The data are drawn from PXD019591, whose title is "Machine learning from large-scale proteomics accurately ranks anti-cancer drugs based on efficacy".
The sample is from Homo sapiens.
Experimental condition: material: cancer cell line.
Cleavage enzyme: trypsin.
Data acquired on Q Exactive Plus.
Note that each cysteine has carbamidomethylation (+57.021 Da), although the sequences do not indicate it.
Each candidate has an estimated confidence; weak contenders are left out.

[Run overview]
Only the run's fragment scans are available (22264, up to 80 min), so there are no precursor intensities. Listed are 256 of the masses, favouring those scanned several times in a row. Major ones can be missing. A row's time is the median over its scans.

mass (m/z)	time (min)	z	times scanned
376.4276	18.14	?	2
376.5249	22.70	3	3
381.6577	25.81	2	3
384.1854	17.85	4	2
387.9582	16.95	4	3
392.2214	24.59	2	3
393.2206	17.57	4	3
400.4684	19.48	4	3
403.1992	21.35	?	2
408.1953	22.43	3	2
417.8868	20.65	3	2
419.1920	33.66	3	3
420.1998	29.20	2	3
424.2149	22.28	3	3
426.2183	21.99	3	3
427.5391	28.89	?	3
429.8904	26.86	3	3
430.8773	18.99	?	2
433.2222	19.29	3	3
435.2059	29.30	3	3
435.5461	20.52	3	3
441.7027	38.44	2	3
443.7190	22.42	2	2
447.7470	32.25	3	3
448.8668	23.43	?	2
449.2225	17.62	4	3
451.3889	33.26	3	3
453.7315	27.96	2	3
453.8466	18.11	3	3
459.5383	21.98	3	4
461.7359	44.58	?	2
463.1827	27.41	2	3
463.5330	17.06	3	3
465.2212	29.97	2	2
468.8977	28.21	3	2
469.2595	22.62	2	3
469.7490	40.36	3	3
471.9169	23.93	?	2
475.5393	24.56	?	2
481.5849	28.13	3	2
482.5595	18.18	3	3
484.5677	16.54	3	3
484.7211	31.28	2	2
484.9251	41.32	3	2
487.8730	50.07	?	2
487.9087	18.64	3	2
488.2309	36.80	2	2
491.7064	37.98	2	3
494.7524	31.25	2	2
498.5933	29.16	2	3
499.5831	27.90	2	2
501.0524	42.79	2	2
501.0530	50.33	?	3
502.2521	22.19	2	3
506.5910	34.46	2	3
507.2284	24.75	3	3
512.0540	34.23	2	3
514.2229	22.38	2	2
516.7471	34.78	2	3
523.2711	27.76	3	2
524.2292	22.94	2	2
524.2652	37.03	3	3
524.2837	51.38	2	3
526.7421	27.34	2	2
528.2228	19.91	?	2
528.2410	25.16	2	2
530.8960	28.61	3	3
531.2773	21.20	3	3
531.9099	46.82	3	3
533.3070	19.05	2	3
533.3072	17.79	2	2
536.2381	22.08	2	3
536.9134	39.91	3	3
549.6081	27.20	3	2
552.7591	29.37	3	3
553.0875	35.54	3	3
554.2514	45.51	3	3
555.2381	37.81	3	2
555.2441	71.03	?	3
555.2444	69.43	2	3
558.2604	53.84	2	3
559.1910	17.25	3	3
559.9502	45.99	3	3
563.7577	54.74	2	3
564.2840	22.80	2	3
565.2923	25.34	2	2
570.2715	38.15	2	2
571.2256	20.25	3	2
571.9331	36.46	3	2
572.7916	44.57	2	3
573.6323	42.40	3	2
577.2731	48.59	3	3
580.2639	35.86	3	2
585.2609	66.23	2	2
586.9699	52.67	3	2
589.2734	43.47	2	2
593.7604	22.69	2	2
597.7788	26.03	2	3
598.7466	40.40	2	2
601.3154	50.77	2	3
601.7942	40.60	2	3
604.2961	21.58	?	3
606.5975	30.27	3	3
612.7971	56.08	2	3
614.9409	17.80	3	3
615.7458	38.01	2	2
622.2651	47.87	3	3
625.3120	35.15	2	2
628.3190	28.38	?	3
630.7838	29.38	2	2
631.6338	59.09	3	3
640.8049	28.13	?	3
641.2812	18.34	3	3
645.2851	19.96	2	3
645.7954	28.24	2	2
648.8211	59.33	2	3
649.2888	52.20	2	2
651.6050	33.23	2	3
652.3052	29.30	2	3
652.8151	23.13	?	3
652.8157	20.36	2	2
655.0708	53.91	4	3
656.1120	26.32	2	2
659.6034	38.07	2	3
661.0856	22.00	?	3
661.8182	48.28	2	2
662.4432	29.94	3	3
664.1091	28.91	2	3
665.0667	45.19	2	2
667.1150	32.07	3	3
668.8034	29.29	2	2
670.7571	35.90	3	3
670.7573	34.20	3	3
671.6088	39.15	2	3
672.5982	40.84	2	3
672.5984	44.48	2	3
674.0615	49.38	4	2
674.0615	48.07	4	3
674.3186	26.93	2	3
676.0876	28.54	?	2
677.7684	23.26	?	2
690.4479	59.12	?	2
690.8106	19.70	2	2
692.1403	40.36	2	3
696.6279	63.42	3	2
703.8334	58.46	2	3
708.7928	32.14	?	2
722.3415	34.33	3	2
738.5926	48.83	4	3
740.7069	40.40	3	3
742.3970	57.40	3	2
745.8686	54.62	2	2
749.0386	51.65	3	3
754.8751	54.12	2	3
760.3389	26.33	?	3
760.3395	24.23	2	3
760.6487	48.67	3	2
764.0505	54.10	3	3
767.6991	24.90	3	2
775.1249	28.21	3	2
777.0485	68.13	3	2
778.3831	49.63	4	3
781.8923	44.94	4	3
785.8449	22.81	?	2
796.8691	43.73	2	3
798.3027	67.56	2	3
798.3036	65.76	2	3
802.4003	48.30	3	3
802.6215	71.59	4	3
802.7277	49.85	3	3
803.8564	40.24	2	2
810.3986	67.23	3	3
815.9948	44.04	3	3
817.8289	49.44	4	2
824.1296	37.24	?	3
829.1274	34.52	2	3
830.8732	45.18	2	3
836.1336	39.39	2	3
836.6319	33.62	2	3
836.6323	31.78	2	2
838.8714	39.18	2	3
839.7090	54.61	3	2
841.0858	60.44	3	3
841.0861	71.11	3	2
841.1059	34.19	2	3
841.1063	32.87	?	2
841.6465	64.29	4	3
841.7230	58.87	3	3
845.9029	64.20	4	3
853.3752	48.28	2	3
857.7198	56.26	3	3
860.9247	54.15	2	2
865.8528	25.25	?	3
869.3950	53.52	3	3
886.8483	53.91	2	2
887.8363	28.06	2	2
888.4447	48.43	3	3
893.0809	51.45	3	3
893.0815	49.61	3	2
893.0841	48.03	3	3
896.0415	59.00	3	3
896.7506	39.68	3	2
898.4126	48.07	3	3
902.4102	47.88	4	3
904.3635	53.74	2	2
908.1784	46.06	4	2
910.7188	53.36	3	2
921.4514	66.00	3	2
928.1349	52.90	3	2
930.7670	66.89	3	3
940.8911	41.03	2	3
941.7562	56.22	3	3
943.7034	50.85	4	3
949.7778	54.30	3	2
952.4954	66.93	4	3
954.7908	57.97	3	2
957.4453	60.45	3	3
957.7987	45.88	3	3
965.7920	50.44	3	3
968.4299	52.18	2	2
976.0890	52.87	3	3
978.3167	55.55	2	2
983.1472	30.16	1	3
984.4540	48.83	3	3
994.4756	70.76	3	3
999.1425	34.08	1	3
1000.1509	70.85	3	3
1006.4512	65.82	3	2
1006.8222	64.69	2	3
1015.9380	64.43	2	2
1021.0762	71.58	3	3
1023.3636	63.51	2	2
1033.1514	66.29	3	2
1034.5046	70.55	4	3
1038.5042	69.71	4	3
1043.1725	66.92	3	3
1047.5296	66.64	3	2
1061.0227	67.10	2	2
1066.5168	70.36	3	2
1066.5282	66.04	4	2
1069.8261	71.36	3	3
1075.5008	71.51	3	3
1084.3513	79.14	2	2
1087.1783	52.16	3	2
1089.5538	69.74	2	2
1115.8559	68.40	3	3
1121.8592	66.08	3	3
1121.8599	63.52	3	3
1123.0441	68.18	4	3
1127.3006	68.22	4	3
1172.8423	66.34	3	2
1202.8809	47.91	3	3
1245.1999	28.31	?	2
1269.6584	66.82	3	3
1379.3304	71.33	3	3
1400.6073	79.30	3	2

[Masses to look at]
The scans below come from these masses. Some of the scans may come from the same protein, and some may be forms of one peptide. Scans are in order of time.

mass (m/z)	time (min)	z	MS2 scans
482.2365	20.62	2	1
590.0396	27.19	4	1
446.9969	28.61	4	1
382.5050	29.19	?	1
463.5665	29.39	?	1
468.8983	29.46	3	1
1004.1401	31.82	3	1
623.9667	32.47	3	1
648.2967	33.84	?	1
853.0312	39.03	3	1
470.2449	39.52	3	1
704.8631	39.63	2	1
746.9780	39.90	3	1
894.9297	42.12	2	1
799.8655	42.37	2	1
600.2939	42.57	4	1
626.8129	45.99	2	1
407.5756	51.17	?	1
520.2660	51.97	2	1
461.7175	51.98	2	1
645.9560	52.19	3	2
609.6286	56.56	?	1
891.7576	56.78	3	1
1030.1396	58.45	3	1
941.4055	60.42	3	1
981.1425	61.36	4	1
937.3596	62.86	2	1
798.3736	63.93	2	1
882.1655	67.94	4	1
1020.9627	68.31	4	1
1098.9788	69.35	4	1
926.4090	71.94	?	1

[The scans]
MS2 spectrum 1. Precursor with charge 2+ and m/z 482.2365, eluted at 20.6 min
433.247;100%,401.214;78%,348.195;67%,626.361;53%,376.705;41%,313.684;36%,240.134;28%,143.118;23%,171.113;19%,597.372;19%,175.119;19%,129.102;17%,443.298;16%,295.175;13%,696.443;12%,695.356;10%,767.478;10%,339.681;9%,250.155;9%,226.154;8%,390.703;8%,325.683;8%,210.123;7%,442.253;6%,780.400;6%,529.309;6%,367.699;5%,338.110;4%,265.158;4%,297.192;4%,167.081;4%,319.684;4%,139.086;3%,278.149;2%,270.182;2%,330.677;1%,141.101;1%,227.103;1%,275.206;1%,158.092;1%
Interpretation: LGS(ph)PKPER (confident)
Source protein: Zinc finger CCCH domain-containing protein 18 (ZC3H18, Q86VM9)
What each peak is:
175.119: y1
401.214: y3
529.309: y4
265.158: y4++
626.361: y5
313.684: y5++
171.113: b2
338.110: b3
158.092: y1-NH3
348.195: y6-H3PO4++
376.705: y7-H3PO4++
240.134: b3-H3PO4
143.118: a2
433.247: parent-H3PO4++
226.154: int(PK)
227.103: int(PE)

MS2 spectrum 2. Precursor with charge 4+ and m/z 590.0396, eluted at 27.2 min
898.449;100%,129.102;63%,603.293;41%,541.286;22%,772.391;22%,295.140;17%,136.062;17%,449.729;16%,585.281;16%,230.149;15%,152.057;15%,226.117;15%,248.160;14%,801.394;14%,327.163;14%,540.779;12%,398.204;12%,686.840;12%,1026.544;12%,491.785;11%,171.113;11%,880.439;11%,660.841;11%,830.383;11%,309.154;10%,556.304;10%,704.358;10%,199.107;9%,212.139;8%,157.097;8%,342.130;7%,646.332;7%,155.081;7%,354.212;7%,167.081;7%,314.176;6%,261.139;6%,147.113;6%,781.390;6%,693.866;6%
Interpretation: TKPTQAAGPSS(ph)PQKPPTPEETK (probable)
Source protein: DNA repair protein XRCC1 (XRCC1, P18887)
What each peak is:
147.113: y1
248.160: y2
603.293: y5
801.394: y7
898.449: y8
449.729: y8++
1026.544: y9
830.383: y15++
230.149: b2
556.304: b5
314.176: b6++
129.102: y1-H2O
585.281: y5-H2O
880.439: y8-H2O
660.841: y12-H3PO4++
781.390: y15-H3PO4++
212.139: b2-H2O
155.081: int(GP)
171.113: int(PT-CO)
199.107: int(PT)
226.117: int(PQ)
309.154: int(PTQ-H2O)
327.163: int(PTQ)
354.212: int(PQK)
398.204: int(PTQA)

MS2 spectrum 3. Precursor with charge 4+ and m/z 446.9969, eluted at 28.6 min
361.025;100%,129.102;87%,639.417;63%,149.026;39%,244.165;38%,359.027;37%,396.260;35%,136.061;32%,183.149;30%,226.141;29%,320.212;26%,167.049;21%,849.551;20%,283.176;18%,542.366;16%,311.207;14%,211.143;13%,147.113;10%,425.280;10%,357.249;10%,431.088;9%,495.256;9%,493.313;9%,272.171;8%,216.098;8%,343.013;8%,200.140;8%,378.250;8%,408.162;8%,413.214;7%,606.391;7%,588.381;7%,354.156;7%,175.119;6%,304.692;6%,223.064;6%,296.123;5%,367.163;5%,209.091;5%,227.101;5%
Interpretation: TNKS(ph)PEAKPLPGKLPK (probable)
Source protein: 28S rRNA (cytosine(4447)-C(5))-methyltransferase (NOP2, P46087)
What each peak is:
147.113: y1
244.165: y2
357.249: y3
542.366: y5
639.417: y6
320.212: y6++
849.551: y8
425.280: y8++
216.098: b2
129.102: y1-H2O
413.214: b4-H3PO4
283.176: int(PGK)
396.260: int(LPGK)
493.313: int(PLPGK)

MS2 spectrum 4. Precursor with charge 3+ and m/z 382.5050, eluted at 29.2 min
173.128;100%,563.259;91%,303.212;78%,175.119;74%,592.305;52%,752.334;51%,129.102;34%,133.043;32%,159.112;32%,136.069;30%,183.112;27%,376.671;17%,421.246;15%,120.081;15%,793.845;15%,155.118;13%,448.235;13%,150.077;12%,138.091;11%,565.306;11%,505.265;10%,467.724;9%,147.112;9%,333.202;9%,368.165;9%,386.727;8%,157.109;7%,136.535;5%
Interpretation: IS(ph)ICSSDKR (confident)
Source protein: Histone deacetylase 1 (HDAC1, Q13547)
What each peak is:
175.119: y1
303.212: y2
592.305: y5
752.334: y6
376.671: y6++
157.109: y1-H2O
467.724: y8-H3PO4++
183.112: b2-H3PO4
133.043: imm. C(cam)

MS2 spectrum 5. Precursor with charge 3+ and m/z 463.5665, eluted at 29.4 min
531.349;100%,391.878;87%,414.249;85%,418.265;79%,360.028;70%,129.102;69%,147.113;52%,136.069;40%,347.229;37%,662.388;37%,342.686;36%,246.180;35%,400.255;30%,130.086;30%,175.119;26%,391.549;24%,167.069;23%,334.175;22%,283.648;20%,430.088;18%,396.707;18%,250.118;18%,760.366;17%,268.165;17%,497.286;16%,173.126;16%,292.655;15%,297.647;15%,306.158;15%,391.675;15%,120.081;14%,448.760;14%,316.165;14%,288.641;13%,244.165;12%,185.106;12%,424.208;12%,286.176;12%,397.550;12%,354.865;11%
Interpretation: KKES(ph)SSMLATVK (possible) / KKESS(ph)SMLATVK (unlikely) / KKESSS(ph)MLATVK (unlikely)
Localization is not certain.
Source protein: Protein ITPRID2 (ITPRID2, P28290)
What each peak is, taking the likeliest candidate:
147.113: y1
246.180: y2
347.229: y3
418.265: y4
531.349: y5
662.388: y6
129.102: b2++
130.086: y1-NH3
400.255: y4-H2O
760.366: b7-H3PO4
268.165: int(LAT-H2O)
286.176: int(LAT)

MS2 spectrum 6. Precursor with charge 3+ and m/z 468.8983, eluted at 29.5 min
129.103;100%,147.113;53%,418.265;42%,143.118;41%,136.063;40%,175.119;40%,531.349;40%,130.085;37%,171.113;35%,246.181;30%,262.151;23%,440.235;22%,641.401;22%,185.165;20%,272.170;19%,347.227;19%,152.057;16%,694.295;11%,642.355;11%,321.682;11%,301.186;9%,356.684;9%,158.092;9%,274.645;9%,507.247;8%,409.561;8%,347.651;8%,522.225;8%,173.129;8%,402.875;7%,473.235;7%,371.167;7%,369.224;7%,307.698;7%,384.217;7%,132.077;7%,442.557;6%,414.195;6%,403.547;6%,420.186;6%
Interpretation: KKES(ph)SSM(ox)LATVK (unlikely) / KKESS(ph)SM(ox)LATVK (unlikely) / KKESSS(ph)M(ox)LATVK (unlikely)
Localization is not certain.
Source protein: Protein ITPRID2 (ITPRID2, P28290)
What each peak is, taking the likeliest candidate:
147.113: y1
246.181: y2
347.227: y3
418.265: y4
531.349: y5
129.103: b2++
130.085: y1-NH3

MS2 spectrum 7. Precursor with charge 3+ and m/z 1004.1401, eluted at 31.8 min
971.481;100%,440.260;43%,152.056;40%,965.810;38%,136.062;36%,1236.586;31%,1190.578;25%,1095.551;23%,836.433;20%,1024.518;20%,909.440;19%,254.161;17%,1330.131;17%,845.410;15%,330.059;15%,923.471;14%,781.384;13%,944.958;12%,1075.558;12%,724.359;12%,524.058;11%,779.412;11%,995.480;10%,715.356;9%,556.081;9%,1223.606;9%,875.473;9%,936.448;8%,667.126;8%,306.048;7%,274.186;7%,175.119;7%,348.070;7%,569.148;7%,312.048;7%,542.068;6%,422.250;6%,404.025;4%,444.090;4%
Interpretation: PRPAPAVGEAEDKENQQATSGPNQPS(ph)VR (confident)
Source protein: Y-box-binding protein 3 (YBX3, P16989)
What each peak is:
175.119: y1
274.186: y2
254.161: b2
422.250: b4
875.473: b9
1075.558: b11
1190.578: b12
724.359: b14++
781.384: b15++
845.410: b16++
909.440: b17++
944.958: b18++
995.480: b19++
440.260: y4-H3PO4
779.412: y7-H3PO4
836.433: y8-H3PO4
923.471: y9-H3PO4
1024.518: y10-H3PO4
1095.551: y11-H3PO4
1223.606: y12-H3PO4
1330.131: y26-H3PO4++
715.356: b14-H2O++
936.448: b18-NH3++
971.481: parent-H3PO4+++

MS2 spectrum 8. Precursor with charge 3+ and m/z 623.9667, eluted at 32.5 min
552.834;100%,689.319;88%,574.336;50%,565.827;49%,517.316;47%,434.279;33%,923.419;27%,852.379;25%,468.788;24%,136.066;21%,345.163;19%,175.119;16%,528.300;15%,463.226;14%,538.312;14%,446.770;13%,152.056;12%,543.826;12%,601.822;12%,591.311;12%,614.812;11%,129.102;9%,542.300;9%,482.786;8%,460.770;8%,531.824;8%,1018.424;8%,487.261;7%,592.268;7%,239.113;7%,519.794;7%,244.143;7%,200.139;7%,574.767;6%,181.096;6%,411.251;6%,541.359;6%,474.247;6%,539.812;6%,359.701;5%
Interpretation: RSPS(ph)KPTLAYPESNSR (possible) / RS(ph)PSKPTLAYPESNSR (unlikely) / RSPSKPT(ph)LAYPESNSR (unlikely)
Localization is not certain.
Source protein: Centrosomal protein of 57 kDa (CEP57, Q86XR8)
What each peak is, taking the likeliest candidate:
175.119: y1
463.226: y4
592.268: y5
689.319: y6
345.163: y6++
852.379: y7
923.419: y8
244.143: b2
538.312: b5-H3PO4
460.770: b9-H3PO4++
542.300: b10-H3PO4++
591.311: parent-H3PO4+++

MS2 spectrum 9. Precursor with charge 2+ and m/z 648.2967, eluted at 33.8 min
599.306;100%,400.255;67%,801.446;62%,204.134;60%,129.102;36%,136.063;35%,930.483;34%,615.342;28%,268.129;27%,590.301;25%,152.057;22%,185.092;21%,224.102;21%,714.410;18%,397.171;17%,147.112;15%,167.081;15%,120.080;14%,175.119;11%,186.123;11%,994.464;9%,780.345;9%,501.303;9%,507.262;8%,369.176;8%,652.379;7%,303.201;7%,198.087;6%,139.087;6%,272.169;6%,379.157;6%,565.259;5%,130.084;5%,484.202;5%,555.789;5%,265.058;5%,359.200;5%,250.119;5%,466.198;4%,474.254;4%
Interpretation: SPT(ph)ESVNTPVGK (possible) / S(ph)PTESVNTPVGK (possible)
Localization is not certain.
Source protein: MAP kinase-activating death domain protein (MADD, Q8WXG6)
What each peak is, taking the likeliest candidate:
147.112: y1
204.134: y2
303.201: y3
400.255: y4
501.303: y5
615.342: y6
714.410: y7
801.446: y8
930.483: y9
185.092: b2
129.102: y1-H2O
186.123: y2-H2O
507.262: y10-H3PO4++
555.789: y11-H3PO4++
167.081: b2-H2O
268.129: b3-H3PO4
397.171: b4-H3PO4
484.202: b5-H3PO4
599.306: parent-H3PO4++

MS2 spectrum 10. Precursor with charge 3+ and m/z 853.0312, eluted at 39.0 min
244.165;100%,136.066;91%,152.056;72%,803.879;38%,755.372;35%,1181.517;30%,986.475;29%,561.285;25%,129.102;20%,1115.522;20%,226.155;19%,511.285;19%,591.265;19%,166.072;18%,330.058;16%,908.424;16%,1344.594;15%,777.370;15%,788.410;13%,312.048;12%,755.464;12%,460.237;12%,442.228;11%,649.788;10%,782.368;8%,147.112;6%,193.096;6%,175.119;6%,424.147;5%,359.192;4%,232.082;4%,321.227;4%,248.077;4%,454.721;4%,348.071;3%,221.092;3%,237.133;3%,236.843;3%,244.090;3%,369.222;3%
Interpretation: KPLHADMDT(ph)N(deam)GYETDNLTTDPK (likely) / KPLHADMDTNGYET(ph)DNLTTDPK selected as M+1 (unlikely)
Source protein: Mesoderm induction early response protein 1 (MIER1, Q8N108)
What each peak is, taking the likeliest candidate:
147.112: y1
244.165: y2
359.192: y3
460.237: y4
561.285: y5
788.410: y7
226.155: b2
908.424: b8
454.721: b8++
129.102: y1-H2O
442.228: y4-H2O
986.475: y9-H2O
1115.522: y10-H2O
321.227: b3-H2O

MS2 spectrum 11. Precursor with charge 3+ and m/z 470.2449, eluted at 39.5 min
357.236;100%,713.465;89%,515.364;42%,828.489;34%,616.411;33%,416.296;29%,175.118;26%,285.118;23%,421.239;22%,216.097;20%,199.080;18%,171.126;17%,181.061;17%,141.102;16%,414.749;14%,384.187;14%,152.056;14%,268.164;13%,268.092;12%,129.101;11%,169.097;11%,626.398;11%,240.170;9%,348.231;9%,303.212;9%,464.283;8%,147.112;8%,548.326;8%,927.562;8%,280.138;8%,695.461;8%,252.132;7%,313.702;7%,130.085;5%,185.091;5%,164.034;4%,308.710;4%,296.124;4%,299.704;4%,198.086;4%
Interpretation: SQS(ph)VVDPTVLKR (confident)
Source protein: Clavesin-2 (CLVS2, Q5SYC1)
What each peak is:
175.118: y1
303.212: y2
416.296: y3
515.364: y4
616.411: y5
308.710: y5++
713.465: y6
357.236: y6++
828.489: y7
414.749: y7++
927.562: y8
464.283: y8++
216.097: b2
299.704: y5-H2O++
348.231: y6-H2O++
548.326: y10-H3PO4++
198.086: b2-H2O
285.118: b3-H3PO4
384.187: b4-H3PO4

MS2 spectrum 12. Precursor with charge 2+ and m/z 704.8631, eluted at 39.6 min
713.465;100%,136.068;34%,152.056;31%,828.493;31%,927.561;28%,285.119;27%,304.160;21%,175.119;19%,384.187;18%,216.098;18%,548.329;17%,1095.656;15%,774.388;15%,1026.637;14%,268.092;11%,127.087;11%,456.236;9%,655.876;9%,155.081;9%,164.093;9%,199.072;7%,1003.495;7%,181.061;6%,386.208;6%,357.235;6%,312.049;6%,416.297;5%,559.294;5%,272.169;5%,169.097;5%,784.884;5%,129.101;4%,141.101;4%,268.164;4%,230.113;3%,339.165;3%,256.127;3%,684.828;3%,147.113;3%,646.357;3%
Same neutral mass as scan 11, in a different charge state and at about the same time. The peaks in common include that scan's b2, y1, y3, y6, y6++, y7 and y8.
Interpretation: SQS(ph)VVDPTVLKR (confident)
Source protein: Clavesin-2 (CLVS2, Q5SYC1)
What each peak is:
175.119: y1
416.297: y3
713.465: y6
357.235: y6++
828.493: y7
927.561: y8
1026.637: y9
216.098: b2
1095.656: y10-H3PO4
548.329: y10-H3PO4++
199.072: b2-NH3
285.119: b3-H3PO4
384.187: b4-H3PO4
655.876: parent-H3PO4++

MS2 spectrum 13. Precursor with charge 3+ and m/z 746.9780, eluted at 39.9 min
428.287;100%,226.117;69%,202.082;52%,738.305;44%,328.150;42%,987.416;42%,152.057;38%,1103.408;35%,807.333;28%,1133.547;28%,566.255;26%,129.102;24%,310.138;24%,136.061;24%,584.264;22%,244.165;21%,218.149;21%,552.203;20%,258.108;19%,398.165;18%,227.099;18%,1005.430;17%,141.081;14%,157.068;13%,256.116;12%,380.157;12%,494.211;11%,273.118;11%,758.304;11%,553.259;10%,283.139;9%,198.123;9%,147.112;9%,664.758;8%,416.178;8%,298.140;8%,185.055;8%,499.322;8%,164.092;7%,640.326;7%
Interpretation: EGAASPAPETPQPTS(ph)PETS(ph)PK (likely) / EGAASPAPETPQPTS(ph)PET(ph)SPK (unlikely)
Localization is not certain.
Source protein: Coiled-coil domain-containing protein 9 (CCDC9, Q9Y3X0)
What each peak is, taking the likeliest candidate:
147.112: y1
244.165: y2
738.305: y6
1103.408: y9
552.203: y9++
664.758: y11++
258.108: b3
416.178: b5
584.264: b7
129.102: y1-H2O
640.326: y6-H3PO4
807.333: y7-H3PO4
1005.430: y9-H3PO4
398.165: b5-H2O
566.255: b7-H2O
298.140: int(APE)
310.138: int(PET-H2O)
328.150: int(PET)
553.259: int(PETPQ)

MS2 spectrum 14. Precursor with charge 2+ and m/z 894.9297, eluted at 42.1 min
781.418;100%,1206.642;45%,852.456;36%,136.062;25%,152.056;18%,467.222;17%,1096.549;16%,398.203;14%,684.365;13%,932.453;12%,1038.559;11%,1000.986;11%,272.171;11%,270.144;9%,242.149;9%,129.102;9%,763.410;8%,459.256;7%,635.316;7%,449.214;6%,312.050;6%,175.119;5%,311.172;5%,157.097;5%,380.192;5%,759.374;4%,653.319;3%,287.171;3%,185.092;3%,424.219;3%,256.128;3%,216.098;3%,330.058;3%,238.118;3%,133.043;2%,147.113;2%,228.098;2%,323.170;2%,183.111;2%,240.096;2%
Interpretation: SSLQS(ph)PASVAPPQGPGTK (possible) / S(ph)SLQSPASVAPPQGPGTK (unlikely) / SS(ph)LQSPASVAPPQGPGTK (unlikely)
Localization is not certain.
Source protein: Coiled-coil domain-containing protein 88B (CCDC88B, A6NC98)
What each peak is, taking the likeliest candidate:
147.113: y1
459.256: y5
684.365: y7
781.418: y8
852.456: y9
1038.559: y11
1206.642: y13
129.102: y1-H2O
287.171: y3-H2O
763.410: y8-H2O
270.144: b3-H2O
398.203: b4-H2O
653.319: b7-H3PO4
238.118: int(PAS-H2O)
242.149: int(LQ)
256.128: int(PAS)
323.170: int(PPQ)
380.192: int(PPQG)

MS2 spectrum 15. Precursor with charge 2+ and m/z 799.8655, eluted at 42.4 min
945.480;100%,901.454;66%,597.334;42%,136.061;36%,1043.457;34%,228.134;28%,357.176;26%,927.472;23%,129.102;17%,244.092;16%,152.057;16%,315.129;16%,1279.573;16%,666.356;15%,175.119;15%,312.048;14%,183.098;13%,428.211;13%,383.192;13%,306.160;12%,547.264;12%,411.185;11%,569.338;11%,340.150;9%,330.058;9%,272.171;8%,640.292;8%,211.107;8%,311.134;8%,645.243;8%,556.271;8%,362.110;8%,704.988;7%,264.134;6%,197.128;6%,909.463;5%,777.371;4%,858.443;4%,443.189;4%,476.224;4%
Interpretation: LNEAQPSTIATS(ph)MR (probable) / LNEAQPSTIAT(ph)SMR (unlikely)
Localization is not certain.
Source protein: Eukaryotic translation initiation factor 6 (EIF6, P56537)
What each peak is, taking the likeliest candidate:
175.119: y1
306.160: y2
645.243: y5
1043.457: y9
228.134: b2
357.176: b3
428.211: b4
556.271: b5
476.224: y4-H3PO4
547.264: y5-H3PO4
945.480: y9-H3PO4
211.107: b2-NH3
340.150: b3-NH3
411.185: b4-NH3
244.092: int(NE)
315.129: int(NEA)
443.189: int(NEAQ)

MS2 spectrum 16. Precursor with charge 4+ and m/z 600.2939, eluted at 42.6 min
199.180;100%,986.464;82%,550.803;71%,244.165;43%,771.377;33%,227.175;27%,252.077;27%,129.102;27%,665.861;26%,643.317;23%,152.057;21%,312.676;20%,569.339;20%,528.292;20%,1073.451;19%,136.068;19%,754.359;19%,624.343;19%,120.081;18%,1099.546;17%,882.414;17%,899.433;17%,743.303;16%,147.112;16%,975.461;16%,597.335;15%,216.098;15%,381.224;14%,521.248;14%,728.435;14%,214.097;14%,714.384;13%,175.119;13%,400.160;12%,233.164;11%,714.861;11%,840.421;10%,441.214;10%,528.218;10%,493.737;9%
Interpretation: IILNSHS(ph)PAGSAAISQQDFHPK (possible) / IILNSHSPAGS(ph)AAISQQDFHPK (unlikely) / IILNS(ph)HSPAGSAAISQQDFHPK (unlikely)
Localization is not certain.
Source protein: Ubiquitin carboxyl-terminal hydrolase 24 (USP24, Q9UPU5)
What each peak is, taking the likeliest candidate:
147.112: y1
244.165: y2
381.224: y3
528.292: y4
643.317: y5
771.377: y6
899.433: y7
986.464: y8
493.737: y8++
1099.546: y9
227.175: b2
129.102: y1-H2O
882.414: y7-NH3
441.214: y7-H2O++
199.180: a2
216.098: int(SQ)
400.160: int(DFH)
528.218: int(QDFH)
120.081: imm. F

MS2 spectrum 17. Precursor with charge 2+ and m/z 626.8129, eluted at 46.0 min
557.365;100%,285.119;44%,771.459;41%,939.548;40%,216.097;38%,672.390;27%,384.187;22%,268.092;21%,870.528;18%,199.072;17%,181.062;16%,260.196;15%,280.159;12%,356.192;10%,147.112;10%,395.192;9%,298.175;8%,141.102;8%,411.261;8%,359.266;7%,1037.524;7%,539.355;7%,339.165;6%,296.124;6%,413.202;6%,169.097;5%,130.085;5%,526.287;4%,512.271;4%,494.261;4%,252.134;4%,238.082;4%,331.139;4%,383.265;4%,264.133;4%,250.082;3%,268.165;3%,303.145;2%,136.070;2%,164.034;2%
Compared with scan 12, the neutral mass is about 156.10 Da lighter. Shared peaks include that scan's b2. Shifted by that mass: that scan's y3 to 260.196 (y2 here), y6 to 557.365 (y5 here), y7 to 672.390 (y6 here), y8 to 771.459 (y7 here), y9 to 870.528 (y8 here).
Interpretation: SQS(ph)VVDPTVLK (confident)
Source protein: Clavesin-2 (CLVS2, Q5SYC1)
What each peak is:
147.112: y1
260.196: y2
359.266: y3
557.365: y5
672.390: y6
771.459: y7
870.528: y8
1037.524: y9
216.097: b2
130.085: y1-NH3
539.355: y5-H2O
939.548: y9-H3PO4
199.072: b2-NH3
285.119: b3-H3PO4
384.187: b4-H3PO4
298.175: int(PTV)
411.261: int(PTVL)
413.202: int(VDPT)

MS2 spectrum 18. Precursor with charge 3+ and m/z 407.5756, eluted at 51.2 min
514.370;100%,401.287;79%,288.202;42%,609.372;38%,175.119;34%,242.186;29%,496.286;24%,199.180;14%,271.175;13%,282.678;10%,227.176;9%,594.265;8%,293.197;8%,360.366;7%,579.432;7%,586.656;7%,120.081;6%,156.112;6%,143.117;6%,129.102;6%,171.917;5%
Interpretation: KLS(ph)QGILIIR (confident)
Source protein: Probable splicing factor YJU2B (YJU2B, P13994)
What each peak is:
175.119: y1
288.202: y2
401.287: y3
514.370: y4
242.186: b2
594.265: b5
271.175: y2-NH3
496.286: b5-H3PO4
609.372: b6-H3PO4
199.180: int(IL-CO)
227.176: int(IL)

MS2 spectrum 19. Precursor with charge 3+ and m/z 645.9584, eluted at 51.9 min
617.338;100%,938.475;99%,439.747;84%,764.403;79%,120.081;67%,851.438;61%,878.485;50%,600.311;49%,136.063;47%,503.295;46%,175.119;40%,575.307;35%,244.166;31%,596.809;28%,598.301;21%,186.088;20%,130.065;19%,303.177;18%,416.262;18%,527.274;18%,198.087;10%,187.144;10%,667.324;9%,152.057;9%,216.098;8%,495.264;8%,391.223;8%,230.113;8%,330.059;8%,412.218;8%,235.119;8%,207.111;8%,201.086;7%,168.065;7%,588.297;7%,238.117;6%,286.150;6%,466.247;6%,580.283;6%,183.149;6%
Interpretation: LTQS(ph)WSSQSSFNSLQR (possible) / LT(ph)QSWSSQSSFNSLQR (unlikely) / LTQSWSS(ph)QSSFNSLQR (unlikely) / LTQSWS(ph)SQSSFNSLQR (unlikely)
Localization is not certain.
Source protein: Protein C-ets-1 (ETS1, P14921)
What each peak is, taking the likeliest candidate:
175.119: y1
303.177: y2
416.262: y3
503.295: y4
617.338: y5
764.403: y6
851.438: y7
938.475: y8
286.150: y2-NH3
600.311: y5-NH3
412.218: b4-H3PO4
598.301: b5-H3PO4
187.144: a2
198.087: int(SQ-H2O)
216.098: int(SQ)
230.113: int(TQ)
120.081: imm. F

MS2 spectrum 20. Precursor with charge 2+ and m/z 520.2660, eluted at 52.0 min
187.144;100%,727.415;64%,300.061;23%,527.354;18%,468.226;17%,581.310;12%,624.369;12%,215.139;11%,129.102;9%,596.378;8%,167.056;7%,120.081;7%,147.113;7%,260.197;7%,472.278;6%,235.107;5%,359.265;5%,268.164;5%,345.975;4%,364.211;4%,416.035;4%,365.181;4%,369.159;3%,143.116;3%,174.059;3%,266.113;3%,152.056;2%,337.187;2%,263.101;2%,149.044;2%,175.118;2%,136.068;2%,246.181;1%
Interpretation: TIMS(ph)PAVLK (confident)
Source protein: RNA-binding protein 10 (RBM10, P98175)
What each peak is:
147.113: y1
260.197: y2
359.265: y3
527.354: y5
215.139: b2
129.102: y1-H2O
596.378: y6-H3PO4
727.415: y7-H3PO4
364.211: y7-H3PO4++
187.144: a2
268.164: int(PAV)

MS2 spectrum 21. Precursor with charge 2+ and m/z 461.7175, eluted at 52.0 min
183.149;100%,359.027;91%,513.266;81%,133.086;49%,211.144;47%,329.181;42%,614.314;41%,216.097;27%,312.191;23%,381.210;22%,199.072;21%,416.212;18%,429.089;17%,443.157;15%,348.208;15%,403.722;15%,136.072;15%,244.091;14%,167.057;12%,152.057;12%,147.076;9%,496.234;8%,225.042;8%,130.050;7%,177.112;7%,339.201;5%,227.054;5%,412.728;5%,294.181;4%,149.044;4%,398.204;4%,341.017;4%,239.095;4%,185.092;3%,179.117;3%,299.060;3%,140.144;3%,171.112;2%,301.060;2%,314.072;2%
Interpretation: PLTPSLS(ph)Q (probable) / PLTPS(ph)LSQ (unlikely)
Localization is not certain.
Source protein: Coiled-coil domain-containing protein 88B (CCDC88B, A6NC98)
What each peak is, taking the likeliest candidate:
147.076: y1
314.072: y2
211.144: b2
312.191: b3
130.050: y1-NH3
216.097: y2-H3PO4
329.181: y3-H3PO4
416.212: y4-H3PO4
513.266: y5-H3PO4
614.314: y6-H3PO4
294.181: b3-H2O
183.149: a2
412.728: parent-H3PO4++
185.092: int(PS)

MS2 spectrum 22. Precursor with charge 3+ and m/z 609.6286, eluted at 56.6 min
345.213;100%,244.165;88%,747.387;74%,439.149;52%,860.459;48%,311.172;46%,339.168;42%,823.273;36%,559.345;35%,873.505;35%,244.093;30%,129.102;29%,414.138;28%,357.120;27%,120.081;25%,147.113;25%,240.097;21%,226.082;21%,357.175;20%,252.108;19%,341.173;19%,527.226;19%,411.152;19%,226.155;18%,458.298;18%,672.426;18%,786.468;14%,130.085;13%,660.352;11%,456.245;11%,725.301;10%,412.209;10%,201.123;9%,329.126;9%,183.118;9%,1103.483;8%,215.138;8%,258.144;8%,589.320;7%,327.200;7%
Interpretation: NHSTSFS(ph)LSNLTLPTK (unlikely) / NHSTS(ph)FSLSNLTLPTK (unlikely) / NHS(ph)TSFSLSNLTLPTK (unlikely) / NHST(ph)SFSLSNLTLPTK (unlikely)
Localization is not certain.
Source protein: MAP kinase-activating death domain protein (MADD, Q8WXG6)
What each peak is, taking the likeliest candidate:
147.113: y1
345.213: y3
458.298: y4
559.345: y5
672.426: y6
786.468: y7
873.505: y8
252.108: b2
527.226: b5
129.102: y1-H2O
130.085: y1-NH3
327.200: y3-H2O
823.273: b7-H2O
120.081: imm. F

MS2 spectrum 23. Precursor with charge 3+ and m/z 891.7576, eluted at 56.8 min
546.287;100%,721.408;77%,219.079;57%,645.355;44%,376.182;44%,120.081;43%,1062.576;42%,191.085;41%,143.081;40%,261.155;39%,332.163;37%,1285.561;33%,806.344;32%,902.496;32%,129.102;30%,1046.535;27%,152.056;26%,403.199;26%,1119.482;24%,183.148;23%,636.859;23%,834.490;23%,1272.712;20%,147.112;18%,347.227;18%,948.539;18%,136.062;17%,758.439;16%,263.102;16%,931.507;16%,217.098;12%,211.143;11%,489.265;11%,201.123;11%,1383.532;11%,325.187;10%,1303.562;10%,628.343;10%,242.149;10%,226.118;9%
Interpretation: FDGSENRPFS(ph)PSPLNNISSTVTVK (likely) / FDGSENRPFSPS(ph)PLNNISSTVTVK (unlikely)
Localization is not certain.
Source protein: Telomere-associated protein RIF1 (RIF1, Q5UIP0)
What each peak is, taking the likeliest candidate:
147.112: y1
347.227: y3
721.408: y7
834.490: y8
948.539: y9
1062.576: y10
1272.712: y12
636.859: y12++
263.102: b2
806.344: b7
129.102: y1-H2O
931.507: y9-NH3
628.343: y12-NH3++
1119.482: b10-H3PO4
1303.562: b12-H3PO4
1383.532: b12-H2O
325.187: int(PLN)
120.081: imm. F

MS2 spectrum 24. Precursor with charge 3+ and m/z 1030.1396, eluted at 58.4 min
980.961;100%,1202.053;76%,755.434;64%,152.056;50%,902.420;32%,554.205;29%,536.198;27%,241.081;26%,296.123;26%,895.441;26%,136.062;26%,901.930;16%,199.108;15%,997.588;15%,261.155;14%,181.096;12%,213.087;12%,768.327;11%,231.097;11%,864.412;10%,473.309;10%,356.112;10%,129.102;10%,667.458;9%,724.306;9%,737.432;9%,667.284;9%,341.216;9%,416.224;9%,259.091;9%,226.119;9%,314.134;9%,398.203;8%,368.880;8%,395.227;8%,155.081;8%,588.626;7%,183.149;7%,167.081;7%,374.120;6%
Interpretation: EEDPTLTEEEISAMY(ph)SSVNKPGQLVNK (unlikely) / EEDPTLTEEEISAMYS(ph)SVNKPGQLVNK (unlikely) / EEDPTLTEEEISAMYSS(ph)VNKPGQLVNK (unlikely) / EEDPTLTEEEIS(ph)AMYSSVNKPGQLVNK (unlikely)
Localization is not certain.
Source protein: Phosphoprotein associated with glycosphingolipid-enriched microdomains 1 (PAG1, Q9NWQ8)
What each peak is, taking the likeliest candidate:
261.155: y2
473.309: y4
755.434: y7
997.588: y9
901.930: y16++
259.091: b2
374.120: b3
129.102: y1-H2O
241.081: b2-H2O
356.112: b3-H2O
554.205: b5-H2O
667.284: b6-H2O
768.327: b7-H2O
231.097: a2
296.123: int(DPT-H2O)
314.134: int(DPT)
341.216: int(QLV)

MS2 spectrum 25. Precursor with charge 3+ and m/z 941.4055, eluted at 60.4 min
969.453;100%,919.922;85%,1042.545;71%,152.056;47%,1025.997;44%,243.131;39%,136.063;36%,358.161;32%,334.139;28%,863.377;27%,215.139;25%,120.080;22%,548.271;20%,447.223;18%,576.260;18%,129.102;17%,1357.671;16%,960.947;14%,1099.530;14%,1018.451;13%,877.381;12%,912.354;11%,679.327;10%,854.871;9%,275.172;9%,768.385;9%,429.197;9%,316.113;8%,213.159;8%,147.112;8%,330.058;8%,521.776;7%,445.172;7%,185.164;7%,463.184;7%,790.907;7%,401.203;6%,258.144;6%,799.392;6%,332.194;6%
Interpretation: LEDAFIVIS(ph)DS(ph)DGEEPKEENGLQK (probable)
Source protein: BRCA1-A complex subunit RAP80 (UIMC1, Q96RL1)
What each peak is:
147.112: y1
275.172: y2
1042.545: y9
521.776: y9++
1357.671: y12
679.327: y12++
243.131: b2
358.161: b3
429.197: b4
576.260: b5
129.102: y1-H2O
258.144: y2-NH3
799.392: y7-H2O
912.354: y16-H3PO4++
1018.451: y18-H3PO4++
215.139: a2
401.203: a4
548.271: a5
316.113: int(EDA)
332.194: int(AFI)
334.139: int(DAF)
447.223: int(DAFI)
120.080: imm. F

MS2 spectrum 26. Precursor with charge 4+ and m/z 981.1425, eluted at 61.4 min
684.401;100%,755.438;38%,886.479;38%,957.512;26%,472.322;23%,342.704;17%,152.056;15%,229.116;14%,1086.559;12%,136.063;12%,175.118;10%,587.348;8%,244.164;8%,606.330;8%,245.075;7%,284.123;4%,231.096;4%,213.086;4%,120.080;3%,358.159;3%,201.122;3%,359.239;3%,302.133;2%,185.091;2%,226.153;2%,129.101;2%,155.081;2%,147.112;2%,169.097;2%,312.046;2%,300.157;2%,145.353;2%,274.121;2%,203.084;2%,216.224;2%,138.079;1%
Interpretation: IDEPST(ph)PYHSMMGDDEDACSDTEATEAMAPDILAR (unlikely) / IDEPS(ph)TPYHSMMGDDEDACSDTEATEAMAPDILAR (unlikely) / IDEPSTPYHS(ph)MMGDDEDACSDTEATEAMAPDILAR (unlikely) / IDEPSTPYHSMMGDDEDACS(ph)DTEATEAMAPDILAR (unlikely)
Localization is not certain.
Source protein: Protein phosphatase inhibitor 2 (PPP1R2, P41236), if the peptide is right
What each peak is, taking the likeliest candidate:
175.118: y1
359.239: y3
472.322: y4
587.348: y5
684.401: y6
342.704: y6++
755.438: y7
886.479: y8
957.512: y9
1086.559: y10
229.116: b2
358.159: b3
201.122: a2
169.097: int(AP)
185.091: int(PS)
203.084: int(AM)
213.086: int(PD)
231.096: int(TE)
245.075: int(DE)
274.121: int(AMA)
284.123: int(APD)
302.133: int(TEA)

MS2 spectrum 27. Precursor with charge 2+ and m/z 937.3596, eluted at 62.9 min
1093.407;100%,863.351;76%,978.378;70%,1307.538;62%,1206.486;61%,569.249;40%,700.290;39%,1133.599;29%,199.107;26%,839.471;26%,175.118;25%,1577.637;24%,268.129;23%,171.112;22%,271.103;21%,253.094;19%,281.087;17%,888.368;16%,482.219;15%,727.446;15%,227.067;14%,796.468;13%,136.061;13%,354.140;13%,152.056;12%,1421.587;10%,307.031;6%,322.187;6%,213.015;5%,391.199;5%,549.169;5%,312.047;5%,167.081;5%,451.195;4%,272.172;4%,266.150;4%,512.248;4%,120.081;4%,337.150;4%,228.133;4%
Interpretation: TPS(ph)SNTLDDYMSCFR (probable) / TPSS(ph)NTLDDYMSCFR (unlikely)
Localization is not certain.
Source protein: Dual specificity protein kinase TTK (TTK, P33981)
What each peak is, taking the likeliest candidate:
175.118: y1
322.187: y2
482.219: y3
569.249: y4
700.290: y5
863.351: y6
978.378: y7
1093.407: y8
1206.486: y9
1307.538: y10
1421.587: y11
199.107: b2
1577.637: y13-H3PO4
268.129: b3-H3PO4
549.169: b5-H2O
171.112: a2
888.368: parent-H3PO4++
120.081: imm. F

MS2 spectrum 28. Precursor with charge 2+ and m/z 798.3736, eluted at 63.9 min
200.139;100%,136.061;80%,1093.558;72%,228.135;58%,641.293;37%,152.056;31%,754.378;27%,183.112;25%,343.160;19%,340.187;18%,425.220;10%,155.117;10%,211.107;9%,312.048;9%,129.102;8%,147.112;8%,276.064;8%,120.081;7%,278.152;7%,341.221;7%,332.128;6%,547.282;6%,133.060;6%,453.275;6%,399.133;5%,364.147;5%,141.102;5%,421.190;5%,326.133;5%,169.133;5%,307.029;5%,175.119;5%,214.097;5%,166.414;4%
Interpretation: NLDCPELISEFMK (confident)
Source protein: Chromobox protein homolog 5 (CBX5, P45973)
What each peak is:
147.112: y1
278.152: y2
425.220: y3
641.293: y5
754.378: y6
1093.558: y9
547.282: y9++
228.135: b2
343.160: b3
129.102: y1-H2O
211.107: b2-NH3
326.133: b3-NH3
200.139: a2
276.064: int(DC)
340.187: int(PEL)
364.147: int(SEF)
120.081: imm. F

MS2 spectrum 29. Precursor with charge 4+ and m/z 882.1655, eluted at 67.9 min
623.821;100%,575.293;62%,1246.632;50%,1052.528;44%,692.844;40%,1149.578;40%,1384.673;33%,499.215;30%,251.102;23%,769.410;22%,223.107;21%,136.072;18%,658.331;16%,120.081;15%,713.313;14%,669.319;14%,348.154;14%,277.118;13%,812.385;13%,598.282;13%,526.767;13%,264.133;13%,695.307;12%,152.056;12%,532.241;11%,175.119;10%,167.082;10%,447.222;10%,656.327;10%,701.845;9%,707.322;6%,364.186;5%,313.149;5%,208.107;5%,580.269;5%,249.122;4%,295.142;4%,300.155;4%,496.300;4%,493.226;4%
Interpretation: SYIEGYVPSQADVAVFEAVSS(ph)PPPADLCHALR (probable)
Source protein: Elongation factor 1-beta (EEF1B2, P24534)
What each peak is:
175.119: y1
496.300: y4
656.327: y5
769.410: y6
1052.528: y9
526.767: y9++
1149.578: y10
575.293: y10++
1246.632: y11
623.821: y11++
707.322: y12++
251.102: b2
364.186: b3
493.226: b4
713.313: b6
812.385: b7
658.331: y12-H3PO4++
701.845: y13-H3PO4++
532.241: b5-H2O
695.307: b6-H2O
223.107: a2
249.122: int(FE-CO)
277.118: int(FE)
295.142: int(PSQ-H2O)
300.155: int(IEG)
313.149: int(PSQ)
348.154: int(FEA)
447.222: int(YVPS)
499.215: int(PSQAD)
598.282: int(PSQADV)
120.081: imm. F

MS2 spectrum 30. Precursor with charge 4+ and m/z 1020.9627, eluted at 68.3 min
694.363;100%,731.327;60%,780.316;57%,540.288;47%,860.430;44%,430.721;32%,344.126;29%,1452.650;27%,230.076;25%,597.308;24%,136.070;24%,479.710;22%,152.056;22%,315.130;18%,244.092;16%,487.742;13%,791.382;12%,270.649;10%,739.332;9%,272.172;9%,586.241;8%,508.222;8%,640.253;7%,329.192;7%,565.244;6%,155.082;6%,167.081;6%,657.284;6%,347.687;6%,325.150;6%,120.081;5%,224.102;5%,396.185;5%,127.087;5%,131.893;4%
Interpretation: NDINEAVALLTNERP(ox)GLDYGGYEPMDSGGGPS(ph)PGPGGGPR selected as M+1 (possible) / NDINEAVALLTNERPGLDYGGYEPM(ox)DSGGGPS(ph)PGPGGGPR selected as M+1 (possible)
Localization is not certain.
Source protein: Ubiquitin carboxyl-terminal hydrolase 24 (USP24, Q9UPU5)
What each peak is, taking the likeliest candidate:
272.172: y2
329.192: y3
540.288: y6
270.649: y6++
597.308: y7
694.363: y8
347.687: y8++
479.710: y10++
508.222: y11++
565.244: y13++
780.316: y17++
230.076: b2
586.241: b5
657.284: b6
860.430: y10-H3PO4
430.721: y10-H3PO4++
487.742: y12-H3PO4++
731.327: y17-H3PO4++
325.150: b3-H2O
640.253: b6-NH3
739.332: b7-NH3
127.087: int(GP-CO)
155.082: int(GP)
244.092: int(NE)
315.130: int(NEA)
344.126: int(PMD)

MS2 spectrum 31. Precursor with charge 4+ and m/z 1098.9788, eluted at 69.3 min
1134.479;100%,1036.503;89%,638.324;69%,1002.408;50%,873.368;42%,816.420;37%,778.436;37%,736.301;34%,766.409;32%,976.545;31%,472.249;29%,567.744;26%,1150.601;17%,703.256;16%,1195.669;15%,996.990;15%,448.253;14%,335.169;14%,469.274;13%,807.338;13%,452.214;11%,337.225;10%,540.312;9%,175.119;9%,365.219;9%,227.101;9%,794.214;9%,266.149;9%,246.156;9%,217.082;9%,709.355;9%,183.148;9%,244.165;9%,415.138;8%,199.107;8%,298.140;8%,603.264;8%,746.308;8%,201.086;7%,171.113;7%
Interpretation: unidentified

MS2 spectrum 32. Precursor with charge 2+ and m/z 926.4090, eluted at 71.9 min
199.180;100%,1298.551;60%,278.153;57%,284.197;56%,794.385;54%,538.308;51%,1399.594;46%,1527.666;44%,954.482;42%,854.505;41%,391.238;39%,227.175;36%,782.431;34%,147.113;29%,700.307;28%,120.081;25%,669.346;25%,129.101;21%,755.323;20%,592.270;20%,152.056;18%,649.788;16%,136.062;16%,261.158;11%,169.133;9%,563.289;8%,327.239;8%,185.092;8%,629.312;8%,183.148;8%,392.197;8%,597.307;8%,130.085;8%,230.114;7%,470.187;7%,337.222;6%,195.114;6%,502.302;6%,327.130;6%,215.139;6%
Interpretation: IIGATDS(ph)CGDLMFLMK (confident)
Source protein: Chromobox protein homolog 5 (CBX5, P45973)
What each peak is:
147.113: y1
278.153: y2
391.238: y3
538.308: y4
669.346: y5
782.431: y6
954.482: y8
227.175: b2
284.197: b3
129.101: y1-H2O
130.085: y1-NH3
592.270: y10-H3PO4++
1298.551: y11-H3PO4
649.788: y11-H3PO4++
1399.594: y12-H3PO4
700.307: y12-H3PO4++
1527.666: y14-H3PO4
337.222: b4-H2O
199.180: a2
230.114: int(GAT)
261.158: int(FL)
392.197: int(LMF)
120.081: imm. F

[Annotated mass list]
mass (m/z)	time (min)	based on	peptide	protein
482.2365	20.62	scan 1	LGS(ph)PKPER	ZC3H18
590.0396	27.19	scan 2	TKPTQAAGPSS(ph)PQKPPTPEETK	XRCC1
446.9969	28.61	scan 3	TNKS(ph)PEAKPLPGKLPK	NOP2
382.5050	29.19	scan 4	IS(ph)ICSSDKR	HDAC1
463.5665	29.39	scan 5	KKES(ph)SSMLATVK (site uncertain)	ITPRID2
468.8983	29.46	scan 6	KKES(ph)SSM(ox)LATVK (site uncertain)	ITPRID2
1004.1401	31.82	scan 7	PRPAPAVGEAEDKENQQATSGPNQPS(ph)VR	YBX3
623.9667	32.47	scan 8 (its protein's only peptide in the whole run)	RSPS(ph)KPTLAYPESNSR (site uncertain)	CEP57 (rests on one peptide)
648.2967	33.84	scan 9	SPT(ph)ESVNTPVGK (site uncertain)	MADD
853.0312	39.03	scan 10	KPLHADMDT(ph)N(deam)GYETDNLTTDPK (modification uncertain)	MIER1
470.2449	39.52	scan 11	SQS(ph)VVDPTVLKR	CLVS2
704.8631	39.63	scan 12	SQS(ph)VVDPTVLKR	CLVS2
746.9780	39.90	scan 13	EGAASPAPETPQPTS(ph)PETS(ph)PK (site uncertain)	CCDC9
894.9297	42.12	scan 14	SSLQS(ph)PASVAPPQGPGTK (site uncertain)	CCDC88B
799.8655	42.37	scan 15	LNEAQPSTIATS(ph)MR (site uncertain)	EIF6
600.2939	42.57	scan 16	IILNSHS(ph)PAGSAAISQQDFHPK (site uncertain)	USP24
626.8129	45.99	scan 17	SQS(ph)VVDPTVLK	CLVS2
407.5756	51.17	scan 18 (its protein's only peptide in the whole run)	KLS(ph)QGILIIR	YJU2B (rests on one peptide)
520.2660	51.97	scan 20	TIMS(ph)PAVLK	RBM10
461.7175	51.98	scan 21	PLTPSLS(ph)Q (site uncertain)	CCDC88B
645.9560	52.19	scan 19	LTQS(ph)WSSQSSFNSLQR (site uncertain)	ETS1
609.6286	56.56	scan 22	NHSTSFS(ph)LSNLTLPTK (site uncertain)	MADD
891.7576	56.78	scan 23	FDGSENRPFS(ph)PSPLNNISSTVTVK (site uncertain)	RIF1
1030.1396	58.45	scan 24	EEDPTLTEEEISAMY(ph)SSVNKPGQLVNK (site uncertain)	PAG1
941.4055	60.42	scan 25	LEDAFIVIS(ph)DS(ph)DGEEPKEENGLQK	UIMC1
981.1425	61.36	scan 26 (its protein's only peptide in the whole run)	IDEPST(ph)PYHSMMGDDEDACSDTEATEAMAPDILAR (only a guess)	PPP1R2, if the peptide is right (rests on one peptide)
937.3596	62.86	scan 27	TPS(ph)SNTLDDYMSCFR (site uncertain)	TTK
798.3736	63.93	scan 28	NLDCPELISEFMK	CBX5
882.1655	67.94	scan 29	SYIEGYVPSQADVAVFEAVSS(ph)PPPADLCHALR	EEF1B2
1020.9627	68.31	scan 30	NDINEAVALLTNERP(ox)GLDYGGYEPMDSGGGPS(ph)PGPGGGPR selected as M+1 (site uncertain)	USP24
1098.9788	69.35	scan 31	unlabelled	-
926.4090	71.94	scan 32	IIGATDS(ph)CGDLMFLMK	CBX5

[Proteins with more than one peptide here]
- Scans 9 and 22: 2 peptides of MAP kinase-activating death domain protein (MADD, Q8WXG6). These scans cover residues 856-871 and 1059-1070 of its 1647 residues.
- Scans 11, 12 and 17: 2 peptides of Clavesin-2 (CLVS2, Q5SYC1). These scans cover residues 300-311 of its 327 residues.
- Scans 14 and 21: 2 peptides of Coiled-coil domain-containing protein 88B (CCDC88B, A6NC98). These scans cover residues 596-613 and 1469-1476 of its 1476 residues.
- Scans 16 and 30: 2 peptides of Ubiquitin carboxyl-terminal hydrolase 24 (USP24, Q9UPU5). These scans cover residues 32-71 and 1606-1627 of its 2620 residues.
- Scans 28 and 32: 2 peptides of Chromobox protein homolog 5 (CBX5, P45973). These scans cover residues 56-68 and 126-141 of its 191 residues.